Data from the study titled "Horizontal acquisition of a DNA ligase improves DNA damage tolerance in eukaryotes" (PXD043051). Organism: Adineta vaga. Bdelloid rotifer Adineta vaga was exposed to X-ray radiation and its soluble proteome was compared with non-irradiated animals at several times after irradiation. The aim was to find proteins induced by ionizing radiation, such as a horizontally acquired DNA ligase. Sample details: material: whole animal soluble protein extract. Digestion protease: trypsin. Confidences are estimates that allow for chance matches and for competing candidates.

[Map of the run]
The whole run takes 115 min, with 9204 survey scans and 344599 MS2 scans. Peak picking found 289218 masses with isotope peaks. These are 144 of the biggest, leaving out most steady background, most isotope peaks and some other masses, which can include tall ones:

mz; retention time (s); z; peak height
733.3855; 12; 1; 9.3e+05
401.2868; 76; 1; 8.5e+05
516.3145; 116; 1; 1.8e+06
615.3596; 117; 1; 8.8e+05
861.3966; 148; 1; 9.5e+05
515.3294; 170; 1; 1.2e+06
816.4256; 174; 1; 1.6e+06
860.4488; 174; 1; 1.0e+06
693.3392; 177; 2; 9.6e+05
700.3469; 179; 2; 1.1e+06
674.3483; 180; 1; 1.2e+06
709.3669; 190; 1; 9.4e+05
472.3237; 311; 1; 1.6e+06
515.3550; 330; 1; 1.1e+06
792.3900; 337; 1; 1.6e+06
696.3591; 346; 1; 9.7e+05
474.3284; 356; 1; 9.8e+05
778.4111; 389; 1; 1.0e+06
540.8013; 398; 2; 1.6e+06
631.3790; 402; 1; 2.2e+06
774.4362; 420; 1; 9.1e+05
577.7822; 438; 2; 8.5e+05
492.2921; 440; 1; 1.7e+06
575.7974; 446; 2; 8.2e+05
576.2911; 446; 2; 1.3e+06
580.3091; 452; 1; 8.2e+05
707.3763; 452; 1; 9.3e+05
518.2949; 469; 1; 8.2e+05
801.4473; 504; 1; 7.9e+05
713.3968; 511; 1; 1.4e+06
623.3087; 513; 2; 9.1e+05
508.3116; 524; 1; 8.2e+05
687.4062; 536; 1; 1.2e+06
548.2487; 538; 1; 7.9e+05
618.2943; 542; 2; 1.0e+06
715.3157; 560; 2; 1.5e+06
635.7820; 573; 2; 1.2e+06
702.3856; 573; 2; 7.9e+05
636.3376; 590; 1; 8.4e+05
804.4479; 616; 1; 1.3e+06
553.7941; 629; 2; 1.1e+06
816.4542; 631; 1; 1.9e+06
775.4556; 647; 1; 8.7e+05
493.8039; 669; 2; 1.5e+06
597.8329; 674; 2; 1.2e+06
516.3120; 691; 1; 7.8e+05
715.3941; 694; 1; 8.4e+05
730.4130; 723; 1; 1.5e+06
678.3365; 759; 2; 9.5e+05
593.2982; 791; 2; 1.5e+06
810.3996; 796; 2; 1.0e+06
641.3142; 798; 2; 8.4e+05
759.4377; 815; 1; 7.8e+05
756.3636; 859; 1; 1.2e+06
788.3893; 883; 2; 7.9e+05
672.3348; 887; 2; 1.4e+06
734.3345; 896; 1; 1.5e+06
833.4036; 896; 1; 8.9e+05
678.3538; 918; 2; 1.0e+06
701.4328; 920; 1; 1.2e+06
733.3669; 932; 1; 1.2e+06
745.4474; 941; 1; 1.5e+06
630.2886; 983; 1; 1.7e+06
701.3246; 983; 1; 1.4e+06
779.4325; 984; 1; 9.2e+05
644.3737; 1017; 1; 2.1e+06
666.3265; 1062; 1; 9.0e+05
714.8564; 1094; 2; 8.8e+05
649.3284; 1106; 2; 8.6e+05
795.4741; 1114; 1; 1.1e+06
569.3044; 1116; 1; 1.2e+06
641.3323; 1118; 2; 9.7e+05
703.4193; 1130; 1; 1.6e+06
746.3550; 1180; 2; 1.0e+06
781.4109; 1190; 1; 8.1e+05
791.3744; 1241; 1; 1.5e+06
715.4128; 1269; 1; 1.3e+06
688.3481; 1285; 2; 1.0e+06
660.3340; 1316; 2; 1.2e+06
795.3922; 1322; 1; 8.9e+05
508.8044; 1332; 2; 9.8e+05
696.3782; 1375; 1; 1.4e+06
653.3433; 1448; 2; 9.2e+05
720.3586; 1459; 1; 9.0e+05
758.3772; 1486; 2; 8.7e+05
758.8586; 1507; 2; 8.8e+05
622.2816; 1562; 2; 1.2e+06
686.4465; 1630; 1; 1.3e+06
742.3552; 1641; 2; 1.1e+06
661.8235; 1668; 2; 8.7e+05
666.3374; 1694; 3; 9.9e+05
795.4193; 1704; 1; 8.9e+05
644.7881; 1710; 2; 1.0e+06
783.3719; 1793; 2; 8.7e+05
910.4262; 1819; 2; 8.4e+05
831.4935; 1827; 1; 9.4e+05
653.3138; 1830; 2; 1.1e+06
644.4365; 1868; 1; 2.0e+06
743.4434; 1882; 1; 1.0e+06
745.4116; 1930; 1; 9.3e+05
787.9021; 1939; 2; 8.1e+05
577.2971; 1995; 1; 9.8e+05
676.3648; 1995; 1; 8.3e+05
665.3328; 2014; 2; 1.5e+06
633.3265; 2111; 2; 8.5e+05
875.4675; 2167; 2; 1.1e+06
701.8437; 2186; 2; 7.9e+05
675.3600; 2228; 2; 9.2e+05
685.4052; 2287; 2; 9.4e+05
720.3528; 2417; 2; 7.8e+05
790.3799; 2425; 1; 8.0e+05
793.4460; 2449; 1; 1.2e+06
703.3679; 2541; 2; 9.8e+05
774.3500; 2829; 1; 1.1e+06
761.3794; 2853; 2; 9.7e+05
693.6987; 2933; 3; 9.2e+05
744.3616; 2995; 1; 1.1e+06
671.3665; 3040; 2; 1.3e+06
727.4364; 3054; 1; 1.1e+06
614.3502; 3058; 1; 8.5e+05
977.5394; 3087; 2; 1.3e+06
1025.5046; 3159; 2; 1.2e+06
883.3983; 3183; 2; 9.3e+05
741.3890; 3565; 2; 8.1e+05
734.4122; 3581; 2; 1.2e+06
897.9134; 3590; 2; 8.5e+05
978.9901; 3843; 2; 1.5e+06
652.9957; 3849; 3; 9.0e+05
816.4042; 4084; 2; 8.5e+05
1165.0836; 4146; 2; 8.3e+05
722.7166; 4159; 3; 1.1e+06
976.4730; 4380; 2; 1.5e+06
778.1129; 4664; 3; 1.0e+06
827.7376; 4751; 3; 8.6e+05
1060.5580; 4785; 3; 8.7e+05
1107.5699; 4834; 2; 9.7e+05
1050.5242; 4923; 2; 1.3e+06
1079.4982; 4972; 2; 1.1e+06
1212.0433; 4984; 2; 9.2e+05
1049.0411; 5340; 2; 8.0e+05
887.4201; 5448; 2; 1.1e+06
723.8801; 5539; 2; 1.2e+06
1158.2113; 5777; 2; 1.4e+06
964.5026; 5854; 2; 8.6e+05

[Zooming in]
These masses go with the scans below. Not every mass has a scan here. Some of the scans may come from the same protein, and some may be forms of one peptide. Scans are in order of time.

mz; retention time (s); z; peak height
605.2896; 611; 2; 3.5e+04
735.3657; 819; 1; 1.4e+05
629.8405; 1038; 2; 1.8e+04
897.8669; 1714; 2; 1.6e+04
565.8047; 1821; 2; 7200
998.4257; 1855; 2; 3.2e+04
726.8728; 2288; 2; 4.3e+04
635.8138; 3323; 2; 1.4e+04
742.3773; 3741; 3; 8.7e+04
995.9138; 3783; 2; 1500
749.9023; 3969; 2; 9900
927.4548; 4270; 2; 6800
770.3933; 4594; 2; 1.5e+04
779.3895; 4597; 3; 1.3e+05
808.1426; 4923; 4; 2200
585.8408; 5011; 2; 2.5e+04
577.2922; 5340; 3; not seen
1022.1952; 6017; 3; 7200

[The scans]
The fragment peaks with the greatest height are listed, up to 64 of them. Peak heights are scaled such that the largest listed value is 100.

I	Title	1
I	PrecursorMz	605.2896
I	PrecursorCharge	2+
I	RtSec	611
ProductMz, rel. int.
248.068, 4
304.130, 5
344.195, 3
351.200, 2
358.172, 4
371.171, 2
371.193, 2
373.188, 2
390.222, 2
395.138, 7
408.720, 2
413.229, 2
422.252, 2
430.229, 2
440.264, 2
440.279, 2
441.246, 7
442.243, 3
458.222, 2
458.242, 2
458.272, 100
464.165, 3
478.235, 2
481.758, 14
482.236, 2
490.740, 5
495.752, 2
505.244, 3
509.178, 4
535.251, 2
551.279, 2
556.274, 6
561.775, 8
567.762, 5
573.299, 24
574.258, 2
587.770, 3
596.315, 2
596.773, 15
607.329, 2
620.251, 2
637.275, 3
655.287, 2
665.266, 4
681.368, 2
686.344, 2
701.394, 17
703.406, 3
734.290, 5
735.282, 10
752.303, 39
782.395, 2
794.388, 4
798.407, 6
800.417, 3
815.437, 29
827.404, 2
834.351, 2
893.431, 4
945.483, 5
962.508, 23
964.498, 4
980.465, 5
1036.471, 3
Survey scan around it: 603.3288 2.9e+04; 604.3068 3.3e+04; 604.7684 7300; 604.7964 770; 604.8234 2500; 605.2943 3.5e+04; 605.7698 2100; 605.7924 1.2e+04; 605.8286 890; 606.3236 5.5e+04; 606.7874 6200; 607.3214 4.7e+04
Assigned peaks: 458.27 y(4), 573.30 y(5) +D, 701.39 y(6) +K, 351.20 y(6)²⁺, 815.44 y(7) +N, 962.51 y(8) +F, 481.76 y(8)²⁺, 561.78 y(9)²⁺ +C(+57.02), 248.07 b(2) +SC(+57.02), 395.14 b(3) +F, 509.18 b(4) +N, 637.28 b(5) +K, 752.30 b(6) +D, 344.20 y(3)-NH3, 440.26 y(4)-H2O, 441.25 y(4)-NH3, 556.27 y(5)-NH3, 798.41 y(7)-NH3, 945.48 y(8)-NH3, 620.25 b(5)-NH3, 734.29 b(6)-H2O, 735.28 b(6)-NH3, 596.77 p-NH3²⁺, 358.17 internal NKD
Ranking:
1. SC(+57.02)FNKDPSVR, firm, 99%
Protein: THAP4-like heme-binding domain-containing protein (EDS130_LOCUS15786, A0A814I371, Adineta ricciae)

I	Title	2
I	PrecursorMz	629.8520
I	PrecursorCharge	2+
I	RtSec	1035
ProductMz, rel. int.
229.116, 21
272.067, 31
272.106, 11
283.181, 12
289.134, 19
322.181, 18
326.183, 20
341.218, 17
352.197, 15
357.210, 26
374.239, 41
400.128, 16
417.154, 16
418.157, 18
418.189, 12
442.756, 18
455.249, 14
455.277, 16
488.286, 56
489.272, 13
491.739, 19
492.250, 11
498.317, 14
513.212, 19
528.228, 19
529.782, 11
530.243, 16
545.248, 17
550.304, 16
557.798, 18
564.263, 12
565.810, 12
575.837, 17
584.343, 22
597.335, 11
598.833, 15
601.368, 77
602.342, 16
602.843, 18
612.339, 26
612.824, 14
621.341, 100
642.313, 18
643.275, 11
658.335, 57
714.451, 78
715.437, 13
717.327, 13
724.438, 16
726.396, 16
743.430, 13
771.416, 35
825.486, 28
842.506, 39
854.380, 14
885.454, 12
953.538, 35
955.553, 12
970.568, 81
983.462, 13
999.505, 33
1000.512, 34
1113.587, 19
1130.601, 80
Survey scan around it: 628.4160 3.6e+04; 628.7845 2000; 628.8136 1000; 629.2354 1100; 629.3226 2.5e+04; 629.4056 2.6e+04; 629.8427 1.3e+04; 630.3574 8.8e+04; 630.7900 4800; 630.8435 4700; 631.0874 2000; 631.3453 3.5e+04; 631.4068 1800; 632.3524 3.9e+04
Assigned peaks: 374.24 y(3) +NLK, 488.29 y(4) +N, 601.37 y(5) +L, 714.45 y(6) +L, 842.51 y(7) +Q, 970.57 y(8) +Q, 1130.60 y(9) +C(+57.02), 565.81 y(9)²⁺, 289.13 b(2) +KC(+57.02), 545.25 b(4) +QQ, 658.34 b(5) +L, 771.42 b(6) +L, 885.45 b(7) +N, 999.51 b(8) +N, 357.21 y(3)-NH3, 584.34 y(5)-NH3, 825.49 y(7)-NH3, 953.54 y(8)-NH3, 1113.59 y(9)-NH3, 272.11 b(2)-NH3, 528.23 b(4)-NH3, 491.74 b(8)-NH3²⁺, 621.34 p-NH3²⁺, 341.22 internal LLN, 417.15 internal C(+57.02)QQ, 530.24 internal C(+57.02)QQL, 1000.51 b(8)+i
Ranking:
1. KC(+57.02)QQLLNNLK, firm, 99%
Protein: Uncharacterized protein (EDS130_LOCUS35010, A0A815JUL6, Adineta ricciae)

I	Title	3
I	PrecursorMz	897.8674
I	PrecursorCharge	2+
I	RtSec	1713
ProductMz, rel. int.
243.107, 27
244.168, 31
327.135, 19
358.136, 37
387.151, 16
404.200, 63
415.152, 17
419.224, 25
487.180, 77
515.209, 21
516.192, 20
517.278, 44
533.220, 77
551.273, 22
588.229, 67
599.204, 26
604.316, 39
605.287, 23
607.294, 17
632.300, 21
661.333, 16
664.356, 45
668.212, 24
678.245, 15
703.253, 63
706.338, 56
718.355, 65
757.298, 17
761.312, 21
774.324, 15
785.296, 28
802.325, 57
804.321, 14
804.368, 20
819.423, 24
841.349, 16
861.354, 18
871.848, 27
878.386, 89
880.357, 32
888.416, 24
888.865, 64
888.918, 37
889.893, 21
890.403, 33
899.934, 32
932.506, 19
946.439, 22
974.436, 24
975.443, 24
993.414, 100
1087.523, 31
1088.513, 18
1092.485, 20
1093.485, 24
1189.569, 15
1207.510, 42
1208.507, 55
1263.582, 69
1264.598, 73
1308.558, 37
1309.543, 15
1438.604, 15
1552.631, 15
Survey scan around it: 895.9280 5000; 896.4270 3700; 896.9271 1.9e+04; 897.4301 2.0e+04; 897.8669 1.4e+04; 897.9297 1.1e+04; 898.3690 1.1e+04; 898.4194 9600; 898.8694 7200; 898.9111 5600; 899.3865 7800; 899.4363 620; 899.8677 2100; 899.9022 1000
Assigned peaks: 244.17 y(2) +PK, 404.20 y(3) +C(+57.02), 517.28 y(4) +I, 604.32 y(5) +S, 661.33 y(6) +G, 718.36 y(7) +G, 878.39 y(8) +C(+57.02), 993.41 y(9) +D, 1092.49 y(10) +V, 1207.51 y(11) +D, 1308.56 y(12) +T, 1552.63 y(14) +DE, 243.11 b(2) +NQ, 358.14 b(3) +D, 487.18 b(4) +E, 588.23 b(5) +T, 703.25 b(6) +D, 802.33 b(7) +V, 861.35 y(8)-NH3, 785.30 b(7)-NH3, 774.32 a(7), 888.87 p-H2O²⁺, 1093.49 y(10)+i, 1208.51 y(11)+i
Ranking:
1. NQDETDVDC(+57.02)GGSIC(+57.02)PK, firm, 99%
Protein: EGF-like domain-containing protein (EDS130_LOCUS41864, A0A813T1S1, Adineta ricciae)

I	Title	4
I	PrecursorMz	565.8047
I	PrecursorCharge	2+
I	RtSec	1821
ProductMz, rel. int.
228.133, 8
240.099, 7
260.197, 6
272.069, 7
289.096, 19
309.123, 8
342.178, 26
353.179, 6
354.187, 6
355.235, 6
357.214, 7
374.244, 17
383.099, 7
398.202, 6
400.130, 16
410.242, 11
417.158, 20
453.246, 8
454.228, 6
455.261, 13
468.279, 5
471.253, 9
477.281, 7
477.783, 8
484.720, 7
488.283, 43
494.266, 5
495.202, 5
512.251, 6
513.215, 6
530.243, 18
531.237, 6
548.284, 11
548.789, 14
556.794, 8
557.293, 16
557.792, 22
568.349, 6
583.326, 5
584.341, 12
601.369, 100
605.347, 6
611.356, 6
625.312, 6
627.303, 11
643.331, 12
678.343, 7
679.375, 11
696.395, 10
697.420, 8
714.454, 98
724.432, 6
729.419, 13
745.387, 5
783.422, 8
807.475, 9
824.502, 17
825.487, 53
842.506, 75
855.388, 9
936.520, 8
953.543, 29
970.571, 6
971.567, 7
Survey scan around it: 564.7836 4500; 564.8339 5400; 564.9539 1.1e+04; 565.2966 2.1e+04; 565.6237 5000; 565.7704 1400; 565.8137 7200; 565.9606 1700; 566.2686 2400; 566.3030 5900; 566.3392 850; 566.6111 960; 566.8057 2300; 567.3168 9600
Relative to scan 2, this peptide measures about 128.09 Da lighter. Shared peaks include that scan's y(3), y(4), y(5), y(6), y(7) and y(8). Moved by the same mass: that scan's b(4) to 417.16 (b(3) here), b(5) to 530.24 (b(4) here), b(6) to 643.33 (b(5) here).
Assigned peaks: 260.20 y(2) +LK, 374.24 y(3) +N, 488.28 y(4) +N, 601.37 y(5) +L, 714.45 y(6) +L, 842.51 y(7) +Q, 970.57 y(8) +Q, 289.10 b(2) +C(+57.02)Q, 417.16 b(3) +Q, 530.24 b(4) +L, 643.33 b(5) +L, 357.21 y(3)-NH3, 471.25 y(4)-NH3, 584.34 y(5)-NH3, 697.42 y(6)-NH3, 825.49 y(7)-NH3, 953.54 y(8)-NH3, 477.28 y(8)-NH3²⁺, 272.07 b(2)-NH3, 400.13 b(3)-NH3, 513.22 b(4)-NH3, 625.31 b(5)-H2O, 556.79 p-H2O²⁺, 557.29 p-NH3²⁺, 228.13 internal LN, 342.18 internal LNN, 355.24 internal QLL, 455.26 internal LLNN, 557.79 p-NH3²⁺+i, 971.57 y(8)+i
Ranking:
1. C(+57.02)QQLLNNLK, firm, 99%
Protein: Uncharacterized protein (EDS130_LOCUS35010, A0A815JUL6, Adineta ricciae)

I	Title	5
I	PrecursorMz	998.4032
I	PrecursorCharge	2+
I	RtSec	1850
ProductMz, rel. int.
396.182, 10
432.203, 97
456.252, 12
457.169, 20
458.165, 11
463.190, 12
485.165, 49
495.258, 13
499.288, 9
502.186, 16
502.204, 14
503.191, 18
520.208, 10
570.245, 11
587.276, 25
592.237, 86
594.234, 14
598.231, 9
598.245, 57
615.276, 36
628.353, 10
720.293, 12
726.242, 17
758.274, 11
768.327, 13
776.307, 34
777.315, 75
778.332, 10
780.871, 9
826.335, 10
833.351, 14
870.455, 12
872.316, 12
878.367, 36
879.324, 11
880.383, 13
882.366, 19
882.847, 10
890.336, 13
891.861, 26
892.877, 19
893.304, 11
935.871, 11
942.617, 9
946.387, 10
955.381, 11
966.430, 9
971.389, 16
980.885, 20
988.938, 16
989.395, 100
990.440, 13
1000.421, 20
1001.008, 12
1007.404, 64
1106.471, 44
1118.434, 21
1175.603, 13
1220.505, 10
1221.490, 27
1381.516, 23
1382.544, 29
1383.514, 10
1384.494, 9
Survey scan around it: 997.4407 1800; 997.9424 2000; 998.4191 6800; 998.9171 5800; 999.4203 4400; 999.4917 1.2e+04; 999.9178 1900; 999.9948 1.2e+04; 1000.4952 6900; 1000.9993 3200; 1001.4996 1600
Assigned peaks: no ion series assigned
Ranking: no reliable match

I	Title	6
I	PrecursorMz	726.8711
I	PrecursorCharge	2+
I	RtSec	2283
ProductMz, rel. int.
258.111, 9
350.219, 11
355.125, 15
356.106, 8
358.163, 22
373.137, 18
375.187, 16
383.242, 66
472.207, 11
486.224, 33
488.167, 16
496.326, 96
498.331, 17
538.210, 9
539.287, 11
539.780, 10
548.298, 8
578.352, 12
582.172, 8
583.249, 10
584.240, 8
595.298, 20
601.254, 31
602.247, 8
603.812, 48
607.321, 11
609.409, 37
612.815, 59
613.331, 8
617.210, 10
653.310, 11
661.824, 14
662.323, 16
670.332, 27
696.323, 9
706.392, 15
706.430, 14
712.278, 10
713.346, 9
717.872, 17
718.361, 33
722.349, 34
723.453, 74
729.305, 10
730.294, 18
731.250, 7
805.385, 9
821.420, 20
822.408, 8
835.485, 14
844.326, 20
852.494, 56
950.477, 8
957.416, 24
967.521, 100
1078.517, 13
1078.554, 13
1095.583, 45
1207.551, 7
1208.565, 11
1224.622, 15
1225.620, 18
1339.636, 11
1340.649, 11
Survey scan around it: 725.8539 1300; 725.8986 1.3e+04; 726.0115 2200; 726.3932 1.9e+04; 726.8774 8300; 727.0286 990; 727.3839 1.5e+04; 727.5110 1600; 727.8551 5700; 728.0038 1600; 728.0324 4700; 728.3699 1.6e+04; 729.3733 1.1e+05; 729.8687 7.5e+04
Assigned peaks: no ion series assigned
Ranking: unidentified

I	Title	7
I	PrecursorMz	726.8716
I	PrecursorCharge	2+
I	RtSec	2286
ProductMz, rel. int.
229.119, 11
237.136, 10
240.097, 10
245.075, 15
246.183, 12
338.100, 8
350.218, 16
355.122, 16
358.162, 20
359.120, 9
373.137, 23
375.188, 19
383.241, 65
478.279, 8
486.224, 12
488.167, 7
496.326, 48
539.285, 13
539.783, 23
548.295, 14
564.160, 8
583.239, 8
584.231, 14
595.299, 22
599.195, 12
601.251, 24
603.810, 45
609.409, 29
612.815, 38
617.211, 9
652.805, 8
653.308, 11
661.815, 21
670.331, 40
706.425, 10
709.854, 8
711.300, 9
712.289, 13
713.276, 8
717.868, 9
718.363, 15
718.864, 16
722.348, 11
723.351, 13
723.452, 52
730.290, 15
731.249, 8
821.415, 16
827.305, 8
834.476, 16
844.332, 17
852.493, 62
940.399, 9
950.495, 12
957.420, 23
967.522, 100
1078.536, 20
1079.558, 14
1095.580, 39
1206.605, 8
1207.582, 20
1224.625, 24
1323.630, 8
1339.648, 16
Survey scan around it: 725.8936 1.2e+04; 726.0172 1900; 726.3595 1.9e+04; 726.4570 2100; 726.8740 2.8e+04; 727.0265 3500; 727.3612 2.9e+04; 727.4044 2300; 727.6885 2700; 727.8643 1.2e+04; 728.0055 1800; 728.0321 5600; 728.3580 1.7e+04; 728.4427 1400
Assigned peaks: no ion series assigned
Ranking: no reliable match

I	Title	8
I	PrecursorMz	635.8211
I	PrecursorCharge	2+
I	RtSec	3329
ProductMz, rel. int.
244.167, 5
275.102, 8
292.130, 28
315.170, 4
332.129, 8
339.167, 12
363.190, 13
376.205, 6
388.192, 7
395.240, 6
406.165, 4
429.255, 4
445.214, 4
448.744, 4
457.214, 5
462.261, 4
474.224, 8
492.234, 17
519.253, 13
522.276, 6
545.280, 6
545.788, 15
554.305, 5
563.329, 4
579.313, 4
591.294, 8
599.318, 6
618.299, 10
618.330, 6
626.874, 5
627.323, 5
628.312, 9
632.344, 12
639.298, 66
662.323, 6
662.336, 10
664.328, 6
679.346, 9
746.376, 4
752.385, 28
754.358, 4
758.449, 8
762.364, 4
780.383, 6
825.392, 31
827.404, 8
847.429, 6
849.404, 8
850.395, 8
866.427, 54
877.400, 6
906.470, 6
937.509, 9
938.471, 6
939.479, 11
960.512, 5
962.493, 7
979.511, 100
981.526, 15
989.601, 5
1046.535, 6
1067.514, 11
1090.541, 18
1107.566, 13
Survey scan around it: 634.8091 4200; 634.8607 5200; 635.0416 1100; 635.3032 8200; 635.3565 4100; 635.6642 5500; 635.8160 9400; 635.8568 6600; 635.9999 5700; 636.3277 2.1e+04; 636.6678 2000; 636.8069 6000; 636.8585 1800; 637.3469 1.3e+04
Assigned peaks: 363.19 y(3) +ESK, 492.23 y(4) +E, 639.30 y(5) +F, 752.39 y(6) +L, 866.43 y(7) +N, 979.51 y(8) +L, 1107.57 y(9) +Q, 292.13 b(2) +YQ, 519.25 b(4) +LN, 632.34 b(5) +L, 474.22 y(4)-H2O, 849.40 y(7)-NH3, 962.49 y(8)-NH3, 1090.54 y(9)-NH3, 545.28 y(9)-H2O²⁺, 275.10 b(2)-NH3, 388.19 b(3)-NH3, 406.17 internal FEE
Ranking:
1. YQLNLFEESK, firm, 99%
Protein: Uncharacterized protein (KXQ929_LOCUS52984, A0A820RA60, Adineta steineri)

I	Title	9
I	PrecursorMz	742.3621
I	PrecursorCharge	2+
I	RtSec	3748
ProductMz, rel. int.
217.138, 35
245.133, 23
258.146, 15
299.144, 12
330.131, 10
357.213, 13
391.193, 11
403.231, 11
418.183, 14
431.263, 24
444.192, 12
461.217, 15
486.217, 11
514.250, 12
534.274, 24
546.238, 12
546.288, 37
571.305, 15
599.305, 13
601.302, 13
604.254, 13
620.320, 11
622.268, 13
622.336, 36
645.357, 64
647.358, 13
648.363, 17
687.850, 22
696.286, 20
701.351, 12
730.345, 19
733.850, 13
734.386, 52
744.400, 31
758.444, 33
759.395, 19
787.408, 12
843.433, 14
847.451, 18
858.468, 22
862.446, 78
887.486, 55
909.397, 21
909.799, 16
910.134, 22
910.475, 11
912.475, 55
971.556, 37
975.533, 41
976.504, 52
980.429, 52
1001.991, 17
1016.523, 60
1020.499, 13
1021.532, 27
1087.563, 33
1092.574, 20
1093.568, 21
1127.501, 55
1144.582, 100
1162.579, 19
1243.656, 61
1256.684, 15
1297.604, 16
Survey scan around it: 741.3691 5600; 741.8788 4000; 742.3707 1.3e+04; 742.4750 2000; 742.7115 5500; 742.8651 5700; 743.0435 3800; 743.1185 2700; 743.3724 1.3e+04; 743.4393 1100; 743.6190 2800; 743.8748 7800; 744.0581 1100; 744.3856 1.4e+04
Assigned peaks: 403.23 y(3) +IDR, 534.27 y(4) +M, 647.36 y(5) +I, 734.39 y(6) +S, 862.45 y(7) +Q, 975.53 y(8) +I, 622.27 b(6), 604.25 b(6)-H2O, 733.85 p-NH3²⁺
Ranking:
1. GFSGC(+57.02)IQSIMIDR, firm, 99%
Protein: Laminin subunit alpha (EDS130_LOCUS8439, A0A813XNH4, Adineta ricciae)

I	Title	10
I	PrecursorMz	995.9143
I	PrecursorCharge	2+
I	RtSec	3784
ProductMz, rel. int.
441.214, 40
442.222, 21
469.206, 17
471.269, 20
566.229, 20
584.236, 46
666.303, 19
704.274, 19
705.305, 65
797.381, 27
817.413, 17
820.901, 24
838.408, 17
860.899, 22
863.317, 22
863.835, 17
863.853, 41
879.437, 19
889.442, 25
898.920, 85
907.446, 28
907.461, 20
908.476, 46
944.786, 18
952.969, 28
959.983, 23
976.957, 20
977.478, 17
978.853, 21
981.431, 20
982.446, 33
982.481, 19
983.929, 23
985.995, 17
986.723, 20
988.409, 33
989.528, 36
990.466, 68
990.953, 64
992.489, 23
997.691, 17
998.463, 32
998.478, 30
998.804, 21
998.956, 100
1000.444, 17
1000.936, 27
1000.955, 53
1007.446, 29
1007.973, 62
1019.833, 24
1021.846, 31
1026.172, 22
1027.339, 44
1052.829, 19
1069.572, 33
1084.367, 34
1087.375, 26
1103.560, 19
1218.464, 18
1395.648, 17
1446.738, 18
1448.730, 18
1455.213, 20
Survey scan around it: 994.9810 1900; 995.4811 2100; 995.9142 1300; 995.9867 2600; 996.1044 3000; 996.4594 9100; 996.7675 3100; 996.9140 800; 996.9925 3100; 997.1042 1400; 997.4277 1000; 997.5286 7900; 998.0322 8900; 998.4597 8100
Assigned peaks: 1027.34 y(7), 1084.37 y(8) +G, 863.85 y(14)²⁺, 469.21 b(4), 584.24 b(5) +D, 907.46 b(8) +PLI, 566.23 b(5)-H2O, 889.44 b(8)-H2O, 441.21 a(4)
Ranking:
1. TYGFDPLIGC(+57.02)EDC(+57.02)QC(+57.02)R, good, 90%
Protein: Laminin subunit alpha (EDS130_LOCUS8439, A0A813XNH4, Adineta ricciae)

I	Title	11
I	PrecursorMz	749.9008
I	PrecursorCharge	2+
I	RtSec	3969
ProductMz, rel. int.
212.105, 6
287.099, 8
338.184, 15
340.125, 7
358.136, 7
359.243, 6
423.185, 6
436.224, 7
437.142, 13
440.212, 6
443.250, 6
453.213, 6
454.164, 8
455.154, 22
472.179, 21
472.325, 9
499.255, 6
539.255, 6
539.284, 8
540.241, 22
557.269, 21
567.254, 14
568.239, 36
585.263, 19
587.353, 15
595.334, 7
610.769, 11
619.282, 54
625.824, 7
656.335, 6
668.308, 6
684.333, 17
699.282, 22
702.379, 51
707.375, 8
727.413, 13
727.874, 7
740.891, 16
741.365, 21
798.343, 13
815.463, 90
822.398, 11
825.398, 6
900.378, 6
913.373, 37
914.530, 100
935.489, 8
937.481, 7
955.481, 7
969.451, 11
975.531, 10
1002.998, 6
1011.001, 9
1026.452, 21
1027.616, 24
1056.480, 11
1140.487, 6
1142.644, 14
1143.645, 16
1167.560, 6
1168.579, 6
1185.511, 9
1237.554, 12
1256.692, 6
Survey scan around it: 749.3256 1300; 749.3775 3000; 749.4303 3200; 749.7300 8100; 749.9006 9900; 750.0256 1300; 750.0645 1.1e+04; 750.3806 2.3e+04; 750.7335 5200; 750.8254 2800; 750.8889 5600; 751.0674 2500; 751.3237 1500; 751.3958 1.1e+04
Assigned peaks: 359.24 y(3) +ALR, 472.33 y(4) +I, 587.35 y(5) +D, 702.38 y(6) +D, 815.46 y(7) +I, 914.53 y(8) +V, 1027.62 y(9) +I, 1142.64 y(10) +D, 1256.69 y(11) +N, 472.18 b(6), 585.26 b(7) +I, 684.33 b(8) +V, 340.13 b(5)-NH3, 454.16 b(6)-H2O, 455.15 b(6)-NH3, 567.25 b(7)-H2O, 568.24 b(7)-NH3, 557.27 a(7), 656.34 a(8), 740.89 p-H2O²⁺, 287.10 internal GND, 358.14 internal AGND, 1143.65 y(10)+i
Ranking:
1. GGAGNDIVIDDIALR, firm, 99%
Protein: EGF-like domain-containing protein (EDS130_LOCUS41864, A0A813T1S1, Adineta ricciae)

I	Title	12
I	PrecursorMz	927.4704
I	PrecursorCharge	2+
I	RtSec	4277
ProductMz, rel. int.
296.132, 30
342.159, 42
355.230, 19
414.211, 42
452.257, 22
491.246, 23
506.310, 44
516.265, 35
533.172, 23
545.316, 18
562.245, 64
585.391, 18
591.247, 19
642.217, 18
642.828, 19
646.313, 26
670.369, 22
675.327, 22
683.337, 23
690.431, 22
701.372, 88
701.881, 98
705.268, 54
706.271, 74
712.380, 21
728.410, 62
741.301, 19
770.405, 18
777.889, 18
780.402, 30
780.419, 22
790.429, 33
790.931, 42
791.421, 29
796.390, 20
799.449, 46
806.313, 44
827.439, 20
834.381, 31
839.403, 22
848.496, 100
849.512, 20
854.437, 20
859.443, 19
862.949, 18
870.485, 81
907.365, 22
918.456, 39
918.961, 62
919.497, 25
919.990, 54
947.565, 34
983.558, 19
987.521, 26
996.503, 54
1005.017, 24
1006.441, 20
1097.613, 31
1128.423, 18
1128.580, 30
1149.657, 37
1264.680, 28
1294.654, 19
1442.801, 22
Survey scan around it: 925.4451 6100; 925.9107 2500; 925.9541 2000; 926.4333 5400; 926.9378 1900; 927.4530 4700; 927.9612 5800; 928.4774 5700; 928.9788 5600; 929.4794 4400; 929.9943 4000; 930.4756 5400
Assigned peaks: 506.31 y(4), 690.43 y(6) +AL, 848.50 y(8) +SA, 947.57 y(9) +V, 1149.66 y(11) +TT, 1264.68 y(12) +D, 701.37 y(13)²⁺ +H, 780.42 y(15)²⁺ +SA, 705.27 b(6), 806.31 b(7) +T, 907.37 b(8) +T, 1006.44 b(9) +V, 918.46 p-H2O²⁺, 918.96 p-NH3²⁺
Ranking:
1. MYSAHDTTVSAALAFLR, firm, 99%
Protein: acid phosphatase (EDS130_LOCUS31438, A0A815EM75, Adineta ricciae)
Likely co-fragmented peptide: FGHYGIAISLITYEDR [z=2] - 342.16 b(3), 562.25 b(5), 675.33 b(6), 796.39 y(6), 859.44 b(8), 996.50 y(8)

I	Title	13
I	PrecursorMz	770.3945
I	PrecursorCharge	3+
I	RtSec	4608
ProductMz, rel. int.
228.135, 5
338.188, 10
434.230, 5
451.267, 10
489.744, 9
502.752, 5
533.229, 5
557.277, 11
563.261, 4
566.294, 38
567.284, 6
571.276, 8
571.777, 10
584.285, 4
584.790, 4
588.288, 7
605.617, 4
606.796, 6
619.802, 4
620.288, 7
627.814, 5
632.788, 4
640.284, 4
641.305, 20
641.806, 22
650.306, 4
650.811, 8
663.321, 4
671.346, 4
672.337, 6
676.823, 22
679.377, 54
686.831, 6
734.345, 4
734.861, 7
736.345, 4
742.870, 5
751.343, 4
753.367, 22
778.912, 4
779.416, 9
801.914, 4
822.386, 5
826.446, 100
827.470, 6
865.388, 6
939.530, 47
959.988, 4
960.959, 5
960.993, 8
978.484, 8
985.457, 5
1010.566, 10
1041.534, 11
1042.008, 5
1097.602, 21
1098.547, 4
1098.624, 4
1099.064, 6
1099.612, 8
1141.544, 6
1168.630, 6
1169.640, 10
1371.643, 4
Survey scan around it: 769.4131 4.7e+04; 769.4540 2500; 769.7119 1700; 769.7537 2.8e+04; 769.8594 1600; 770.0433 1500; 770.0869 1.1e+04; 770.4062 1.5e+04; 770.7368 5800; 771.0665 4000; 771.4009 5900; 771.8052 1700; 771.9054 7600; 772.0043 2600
Assigned peaks: no ion series assigned
Ranking: no confident match

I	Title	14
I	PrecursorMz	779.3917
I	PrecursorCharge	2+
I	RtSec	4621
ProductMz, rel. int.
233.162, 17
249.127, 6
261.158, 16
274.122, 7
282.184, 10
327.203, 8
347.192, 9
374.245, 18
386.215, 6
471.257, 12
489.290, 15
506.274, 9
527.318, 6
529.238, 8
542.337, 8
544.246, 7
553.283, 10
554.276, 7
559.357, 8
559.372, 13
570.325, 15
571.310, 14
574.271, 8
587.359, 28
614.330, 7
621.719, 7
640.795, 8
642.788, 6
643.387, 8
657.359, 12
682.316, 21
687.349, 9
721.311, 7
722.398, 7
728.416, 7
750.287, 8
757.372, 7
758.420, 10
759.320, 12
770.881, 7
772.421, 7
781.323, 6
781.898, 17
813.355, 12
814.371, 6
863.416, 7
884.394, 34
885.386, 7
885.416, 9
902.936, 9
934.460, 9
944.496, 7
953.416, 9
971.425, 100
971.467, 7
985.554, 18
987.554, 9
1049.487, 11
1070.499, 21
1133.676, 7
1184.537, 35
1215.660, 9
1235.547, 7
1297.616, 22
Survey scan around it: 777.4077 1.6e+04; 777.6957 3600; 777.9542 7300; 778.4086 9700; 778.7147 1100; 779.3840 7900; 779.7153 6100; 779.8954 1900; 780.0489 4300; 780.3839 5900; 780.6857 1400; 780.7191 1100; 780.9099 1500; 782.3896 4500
Assigned peaks: 682.32 y(6), 813.36 y(7) +M, 884.39 y(8) +A, 971.43 y(9) +S, 1070.50 y(10) +V, 1184.54 y(11) +N, 1297.62 y(12) +I, 261.16 b(2) +FI, 374.25 b(3) +I, 587.36 b(5) +NV, 953.42 y(9)-H2O, 640.80 y(12)-NH3²⁺, 471.26 b(4)-NH3, 570.33 b(5)-NH3, 657.36 b(6)-NH3, 233.16 a(2), 559.36 a(5), 770.88 p-NH3²⁺, 327.20 internal INV
Ranking:
1. FIINVSAMEGSFSR, firm, 99%
Protein: Uncharacterized protein (EDS130_LOCUS2947, A0A813Q9A5, Adineta ricciae)

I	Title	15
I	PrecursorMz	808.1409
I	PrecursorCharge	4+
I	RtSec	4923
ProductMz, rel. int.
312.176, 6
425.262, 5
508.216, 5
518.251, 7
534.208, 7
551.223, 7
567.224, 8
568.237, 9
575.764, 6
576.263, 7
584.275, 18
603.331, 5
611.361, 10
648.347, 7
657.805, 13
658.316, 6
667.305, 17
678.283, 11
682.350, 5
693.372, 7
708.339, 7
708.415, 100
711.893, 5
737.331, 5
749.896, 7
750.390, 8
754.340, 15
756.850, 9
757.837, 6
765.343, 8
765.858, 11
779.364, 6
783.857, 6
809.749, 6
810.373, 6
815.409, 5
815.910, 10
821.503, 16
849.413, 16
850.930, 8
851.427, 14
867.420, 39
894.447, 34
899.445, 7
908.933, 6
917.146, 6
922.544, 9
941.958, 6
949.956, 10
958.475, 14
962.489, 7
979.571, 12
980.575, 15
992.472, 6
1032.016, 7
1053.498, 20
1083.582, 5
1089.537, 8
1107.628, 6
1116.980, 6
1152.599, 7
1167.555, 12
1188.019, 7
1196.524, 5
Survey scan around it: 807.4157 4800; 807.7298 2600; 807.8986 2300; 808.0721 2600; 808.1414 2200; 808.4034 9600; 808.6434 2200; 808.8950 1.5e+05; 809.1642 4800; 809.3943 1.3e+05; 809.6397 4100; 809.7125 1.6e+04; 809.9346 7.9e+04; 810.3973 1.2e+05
Assigned peaks: 312.18 y(2) +HR, 425.26 y(3) +I, 611.36 y(5) +SV, 708.42 y(6) +P, 821.50 y(7) +I, 922.54 y(8) +T, 979.57 y(9) +G, 1107.63 y(10) +Q, 749.90 y(13)²⁺ +NYN, 815.41 y(14)²⁺ +M, 850.93 y(15)²⁺ +A, 894.45 y(16)²⁺ +S, 958.48 y(17)²⁺ +Q, 1032.02 y(18)²⁺ +F, 568.24 b(5), 667.31 b(6) +V, 754.34 b(7) +S, 867.42 b(8) +L, 1053.50 b(9) +W, 1167.56 b(10) +N, 584.28 b(10)²⁺, 657.81 b(11)²⁺ +F, 949.96 y(17)-NH3²⁺, 849.41 b(8)-H2O, 518.25 b(9)-H2O²⁺, 575.76 b(10)-NH3²⁺, 756.85 b(13)-NH3²⁺, 1116.98 b(19)-H2O²⁺, 1196.52 b(21)-NH3²⁺, 576.26 b(10)-NH3²⁺+i, 815.91 y(14)²⁺+i, 851.43 y(15)²⁺+i
Ranking:
1. LDDHSVSLWNFQSAMNYNQGTIPSVIHR, firm, 99%
Protein: Laminin subunit alpha (EDS130_LOCUS8439, A0A813XNH4, Adineta ricciae)

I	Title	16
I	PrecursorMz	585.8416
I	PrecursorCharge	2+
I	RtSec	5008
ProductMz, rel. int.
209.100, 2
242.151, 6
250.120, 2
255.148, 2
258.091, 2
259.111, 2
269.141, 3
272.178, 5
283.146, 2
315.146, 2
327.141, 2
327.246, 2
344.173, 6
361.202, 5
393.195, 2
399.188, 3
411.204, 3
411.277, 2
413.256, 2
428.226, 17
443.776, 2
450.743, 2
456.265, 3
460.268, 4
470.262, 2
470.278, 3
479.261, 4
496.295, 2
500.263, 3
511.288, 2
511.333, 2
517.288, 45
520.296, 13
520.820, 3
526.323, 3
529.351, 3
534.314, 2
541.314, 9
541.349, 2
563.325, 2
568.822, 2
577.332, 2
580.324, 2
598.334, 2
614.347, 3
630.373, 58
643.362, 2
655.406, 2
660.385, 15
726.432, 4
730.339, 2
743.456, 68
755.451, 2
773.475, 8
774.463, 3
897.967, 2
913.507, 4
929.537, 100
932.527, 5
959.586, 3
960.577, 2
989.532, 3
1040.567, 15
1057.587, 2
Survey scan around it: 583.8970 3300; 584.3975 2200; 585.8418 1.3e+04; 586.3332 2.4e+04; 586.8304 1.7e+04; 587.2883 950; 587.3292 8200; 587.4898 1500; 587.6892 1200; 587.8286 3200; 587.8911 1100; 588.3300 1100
Assigned peaks: 361.20 y(2) +WR, 460.27 y(3) +V, 517.29 y(4) +G, 630.37 y(5) +L, 743.46 y(6) +L, 929.54 y(7) +W, 1057.59 y(8) +Q, 242.15 b(2) +LQ, 428.23 b(3) +W, 541.31 b(4) +L, 344.17 y(2)-NH3, 500.26 y(4)-NH3, 726.43 y(6)-NH3, 1040.57 y(8)-NH3, 411.20 b(3)-NH3, 577.33 p-NH3²⁺, 315.15 internal QW, 413.26 internal WLL, 470.28 internal WLLG
Ranking:
1. LQWLLGVWR, tentative, 50%
2. IQWLLGVWR, tentative, 50%
Protein: THAP4-like heme-binding domain-containing protein (EDS130_LOCUS15786, A0A814I371, Adineta ricciae)

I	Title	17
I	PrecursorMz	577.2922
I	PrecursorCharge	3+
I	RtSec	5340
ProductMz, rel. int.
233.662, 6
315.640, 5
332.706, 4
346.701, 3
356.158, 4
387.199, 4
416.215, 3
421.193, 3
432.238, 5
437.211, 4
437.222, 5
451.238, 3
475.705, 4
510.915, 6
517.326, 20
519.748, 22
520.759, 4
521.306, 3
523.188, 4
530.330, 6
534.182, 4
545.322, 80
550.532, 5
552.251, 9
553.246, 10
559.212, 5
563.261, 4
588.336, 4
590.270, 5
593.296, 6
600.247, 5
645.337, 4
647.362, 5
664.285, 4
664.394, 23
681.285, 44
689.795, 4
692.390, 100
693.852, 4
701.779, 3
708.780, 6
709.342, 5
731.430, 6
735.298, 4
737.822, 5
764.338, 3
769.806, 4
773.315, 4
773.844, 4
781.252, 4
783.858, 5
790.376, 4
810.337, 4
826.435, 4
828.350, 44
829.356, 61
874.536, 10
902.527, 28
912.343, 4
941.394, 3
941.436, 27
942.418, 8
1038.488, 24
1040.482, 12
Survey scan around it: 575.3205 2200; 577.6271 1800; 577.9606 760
Assigned peaks: 437.21 y(3) +FDR, 552.25 y(4) +D, 681.29 y(5) +E, 828.35 y(6) +F, 941.44 y(7) +L, 1038.49 y(8) +P, 519.75 y(8)²⁺, 432.24 b(3) +RFQ, 545.32 b(4) +L, 692.39 b(5) +F, 346.70 b(5)²⁺, 902.53 b(7) +PL, 810.34 y(6)-H2O, 517.33 a(4), 664.39 a(5), 874.54 a(7)
Ranking:
1. RFQLFPLFEDFDR, firm, 99%
Protein: EF-hand domain-containing protein (XAT740_LOCUS13669, A0A814HHF9, Adineta ricciae)

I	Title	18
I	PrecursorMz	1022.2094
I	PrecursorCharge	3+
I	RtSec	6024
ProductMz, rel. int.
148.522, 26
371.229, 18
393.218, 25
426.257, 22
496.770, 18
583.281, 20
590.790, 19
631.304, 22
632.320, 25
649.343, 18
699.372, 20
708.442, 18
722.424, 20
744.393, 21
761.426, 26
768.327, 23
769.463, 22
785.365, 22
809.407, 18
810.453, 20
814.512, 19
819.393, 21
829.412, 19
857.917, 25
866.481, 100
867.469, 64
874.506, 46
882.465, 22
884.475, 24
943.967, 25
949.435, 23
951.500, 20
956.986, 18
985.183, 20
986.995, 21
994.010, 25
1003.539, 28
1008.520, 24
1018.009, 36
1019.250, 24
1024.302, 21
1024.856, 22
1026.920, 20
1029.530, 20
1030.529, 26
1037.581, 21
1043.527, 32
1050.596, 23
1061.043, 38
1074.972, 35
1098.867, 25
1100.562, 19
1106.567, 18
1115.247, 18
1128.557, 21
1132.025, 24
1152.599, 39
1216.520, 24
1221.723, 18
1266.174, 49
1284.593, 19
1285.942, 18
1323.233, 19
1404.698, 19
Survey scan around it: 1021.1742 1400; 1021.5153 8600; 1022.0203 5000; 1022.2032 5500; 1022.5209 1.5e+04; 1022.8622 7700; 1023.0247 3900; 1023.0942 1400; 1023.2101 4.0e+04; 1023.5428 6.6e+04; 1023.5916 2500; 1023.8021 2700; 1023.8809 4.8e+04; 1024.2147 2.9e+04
Assigned peaks: 722.42 y(6), 866.48 y(8) +GS, 1050.60 y(10) +AI, 1152.60 y(22)²⁺, 1266.17 y(24)²⁺ +NL, 761.43 b(7), 874.51 b(8) +I, 1043.53 b(20)²⁺, 994.01 y(19)-H2O²⁺, 631.30 b(6)-NH3, 744.39 b(7)-NH3, 1100.56 b(11)-NH3
Ranking:
1. ISGYLNLIADGLHNFTDGLAIGSTYLLGR, good, 90%
Protein: Uncharacterized protein (EDS130_LOCUS29812, A0A814Z5N0, Adineta ricciae)

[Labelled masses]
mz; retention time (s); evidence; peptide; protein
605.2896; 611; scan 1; SC(+57.02)FNKDPSVR; THAP4-like heme-binding domain-containing protein (A0A814I371)
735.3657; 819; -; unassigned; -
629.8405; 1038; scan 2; KC(+57.02)QQLLNNLK; Uncharacterized protein (A0A815JUL6)
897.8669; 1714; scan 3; NQDETDVDC(+57.02)GGSIC(+57.02)PK; EGF-like domain-containing protein (A0A813T1S1)
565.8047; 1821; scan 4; C(+57.02)QQLLNNLK; Uncharacterized protein (A0A815JUL6)
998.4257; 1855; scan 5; unassigned; -
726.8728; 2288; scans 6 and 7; unassigned; -
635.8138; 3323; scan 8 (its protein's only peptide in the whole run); YQLNLFEESK; Uncharacterized protein (A0A820RA60) (rests on one peptide)
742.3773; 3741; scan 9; GFSGC(+57.02)IQSIMIDR; Laminin subunit alpha (A0A813XNH4)
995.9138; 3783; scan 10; TYGFDPLIGC(+57.02)EDC(+57.02)QC(+57.02)R; Laminin subunit alpha (A0A813XNH4)
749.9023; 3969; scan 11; GGAGNDIVIDDIALR; EGF-like domain-containing protein (A0A813T1S1)
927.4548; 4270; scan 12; MYSAHDTTVSAALAFLR; acid phosphatase (A0A815EM75)
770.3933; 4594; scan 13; unassigned; -
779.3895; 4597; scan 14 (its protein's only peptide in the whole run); FIINVSAMEGSFSR; Uncharacterized protein (A0A813Q9A5) (rests on one peptide)
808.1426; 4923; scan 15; LDDHSVSLWNFQSAMNYNQGTIPSVIHR; Laminin subunit alpha (A0A813XNH4)
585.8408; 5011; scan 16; LQWLLGVWR (I or L uncertain); THAP4-like heme-binding domain-containing protein (A0A814I371)
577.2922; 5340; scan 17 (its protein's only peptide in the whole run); RFQLFPLFEDFDR; EF-hand domain-containing protein (A0A814HHF9) (rests on one peptide)
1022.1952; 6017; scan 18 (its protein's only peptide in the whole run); ISGYLNLIADGLHNFTDGLAIGSTYLLGR; Uncharacterized protein (A0A814Z5N0) (rests on one peptide)

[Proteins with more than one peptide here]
- Scans 1 and 16: 2 peptides of THAP4-like heme-binding domain-containing protein (EDS130_LOCUS15786, A0A814I371, Adineta ricciae). These scans cover residues 15-23 and 134-143 of its 190 residues.
- Scans 2 and 4: 2 peptides of Uncharacterized protein (EDS130_LOCUS35010, A0A815JUL6, Adineta ricciae). These scans cover residues 171-180 of its 223 residues.
- Scans 3 and 11: 2 peptides of EGF-like domain-containing protein (EDS130_LOCUS41864, A0A813T1S1, Adineta ricciae). These scans cover residues 153-168 and 410-424 of its 442 residues.
- Scans 9, 10 and 15: 3 peptides of Laminin subunit alpha (EDS130_LOCUS8439, A0A813XNH4, Adineta ricciae). These scans cover residues 1519-1534, 2921-2948 and 3096-3108 of its 3803 residues.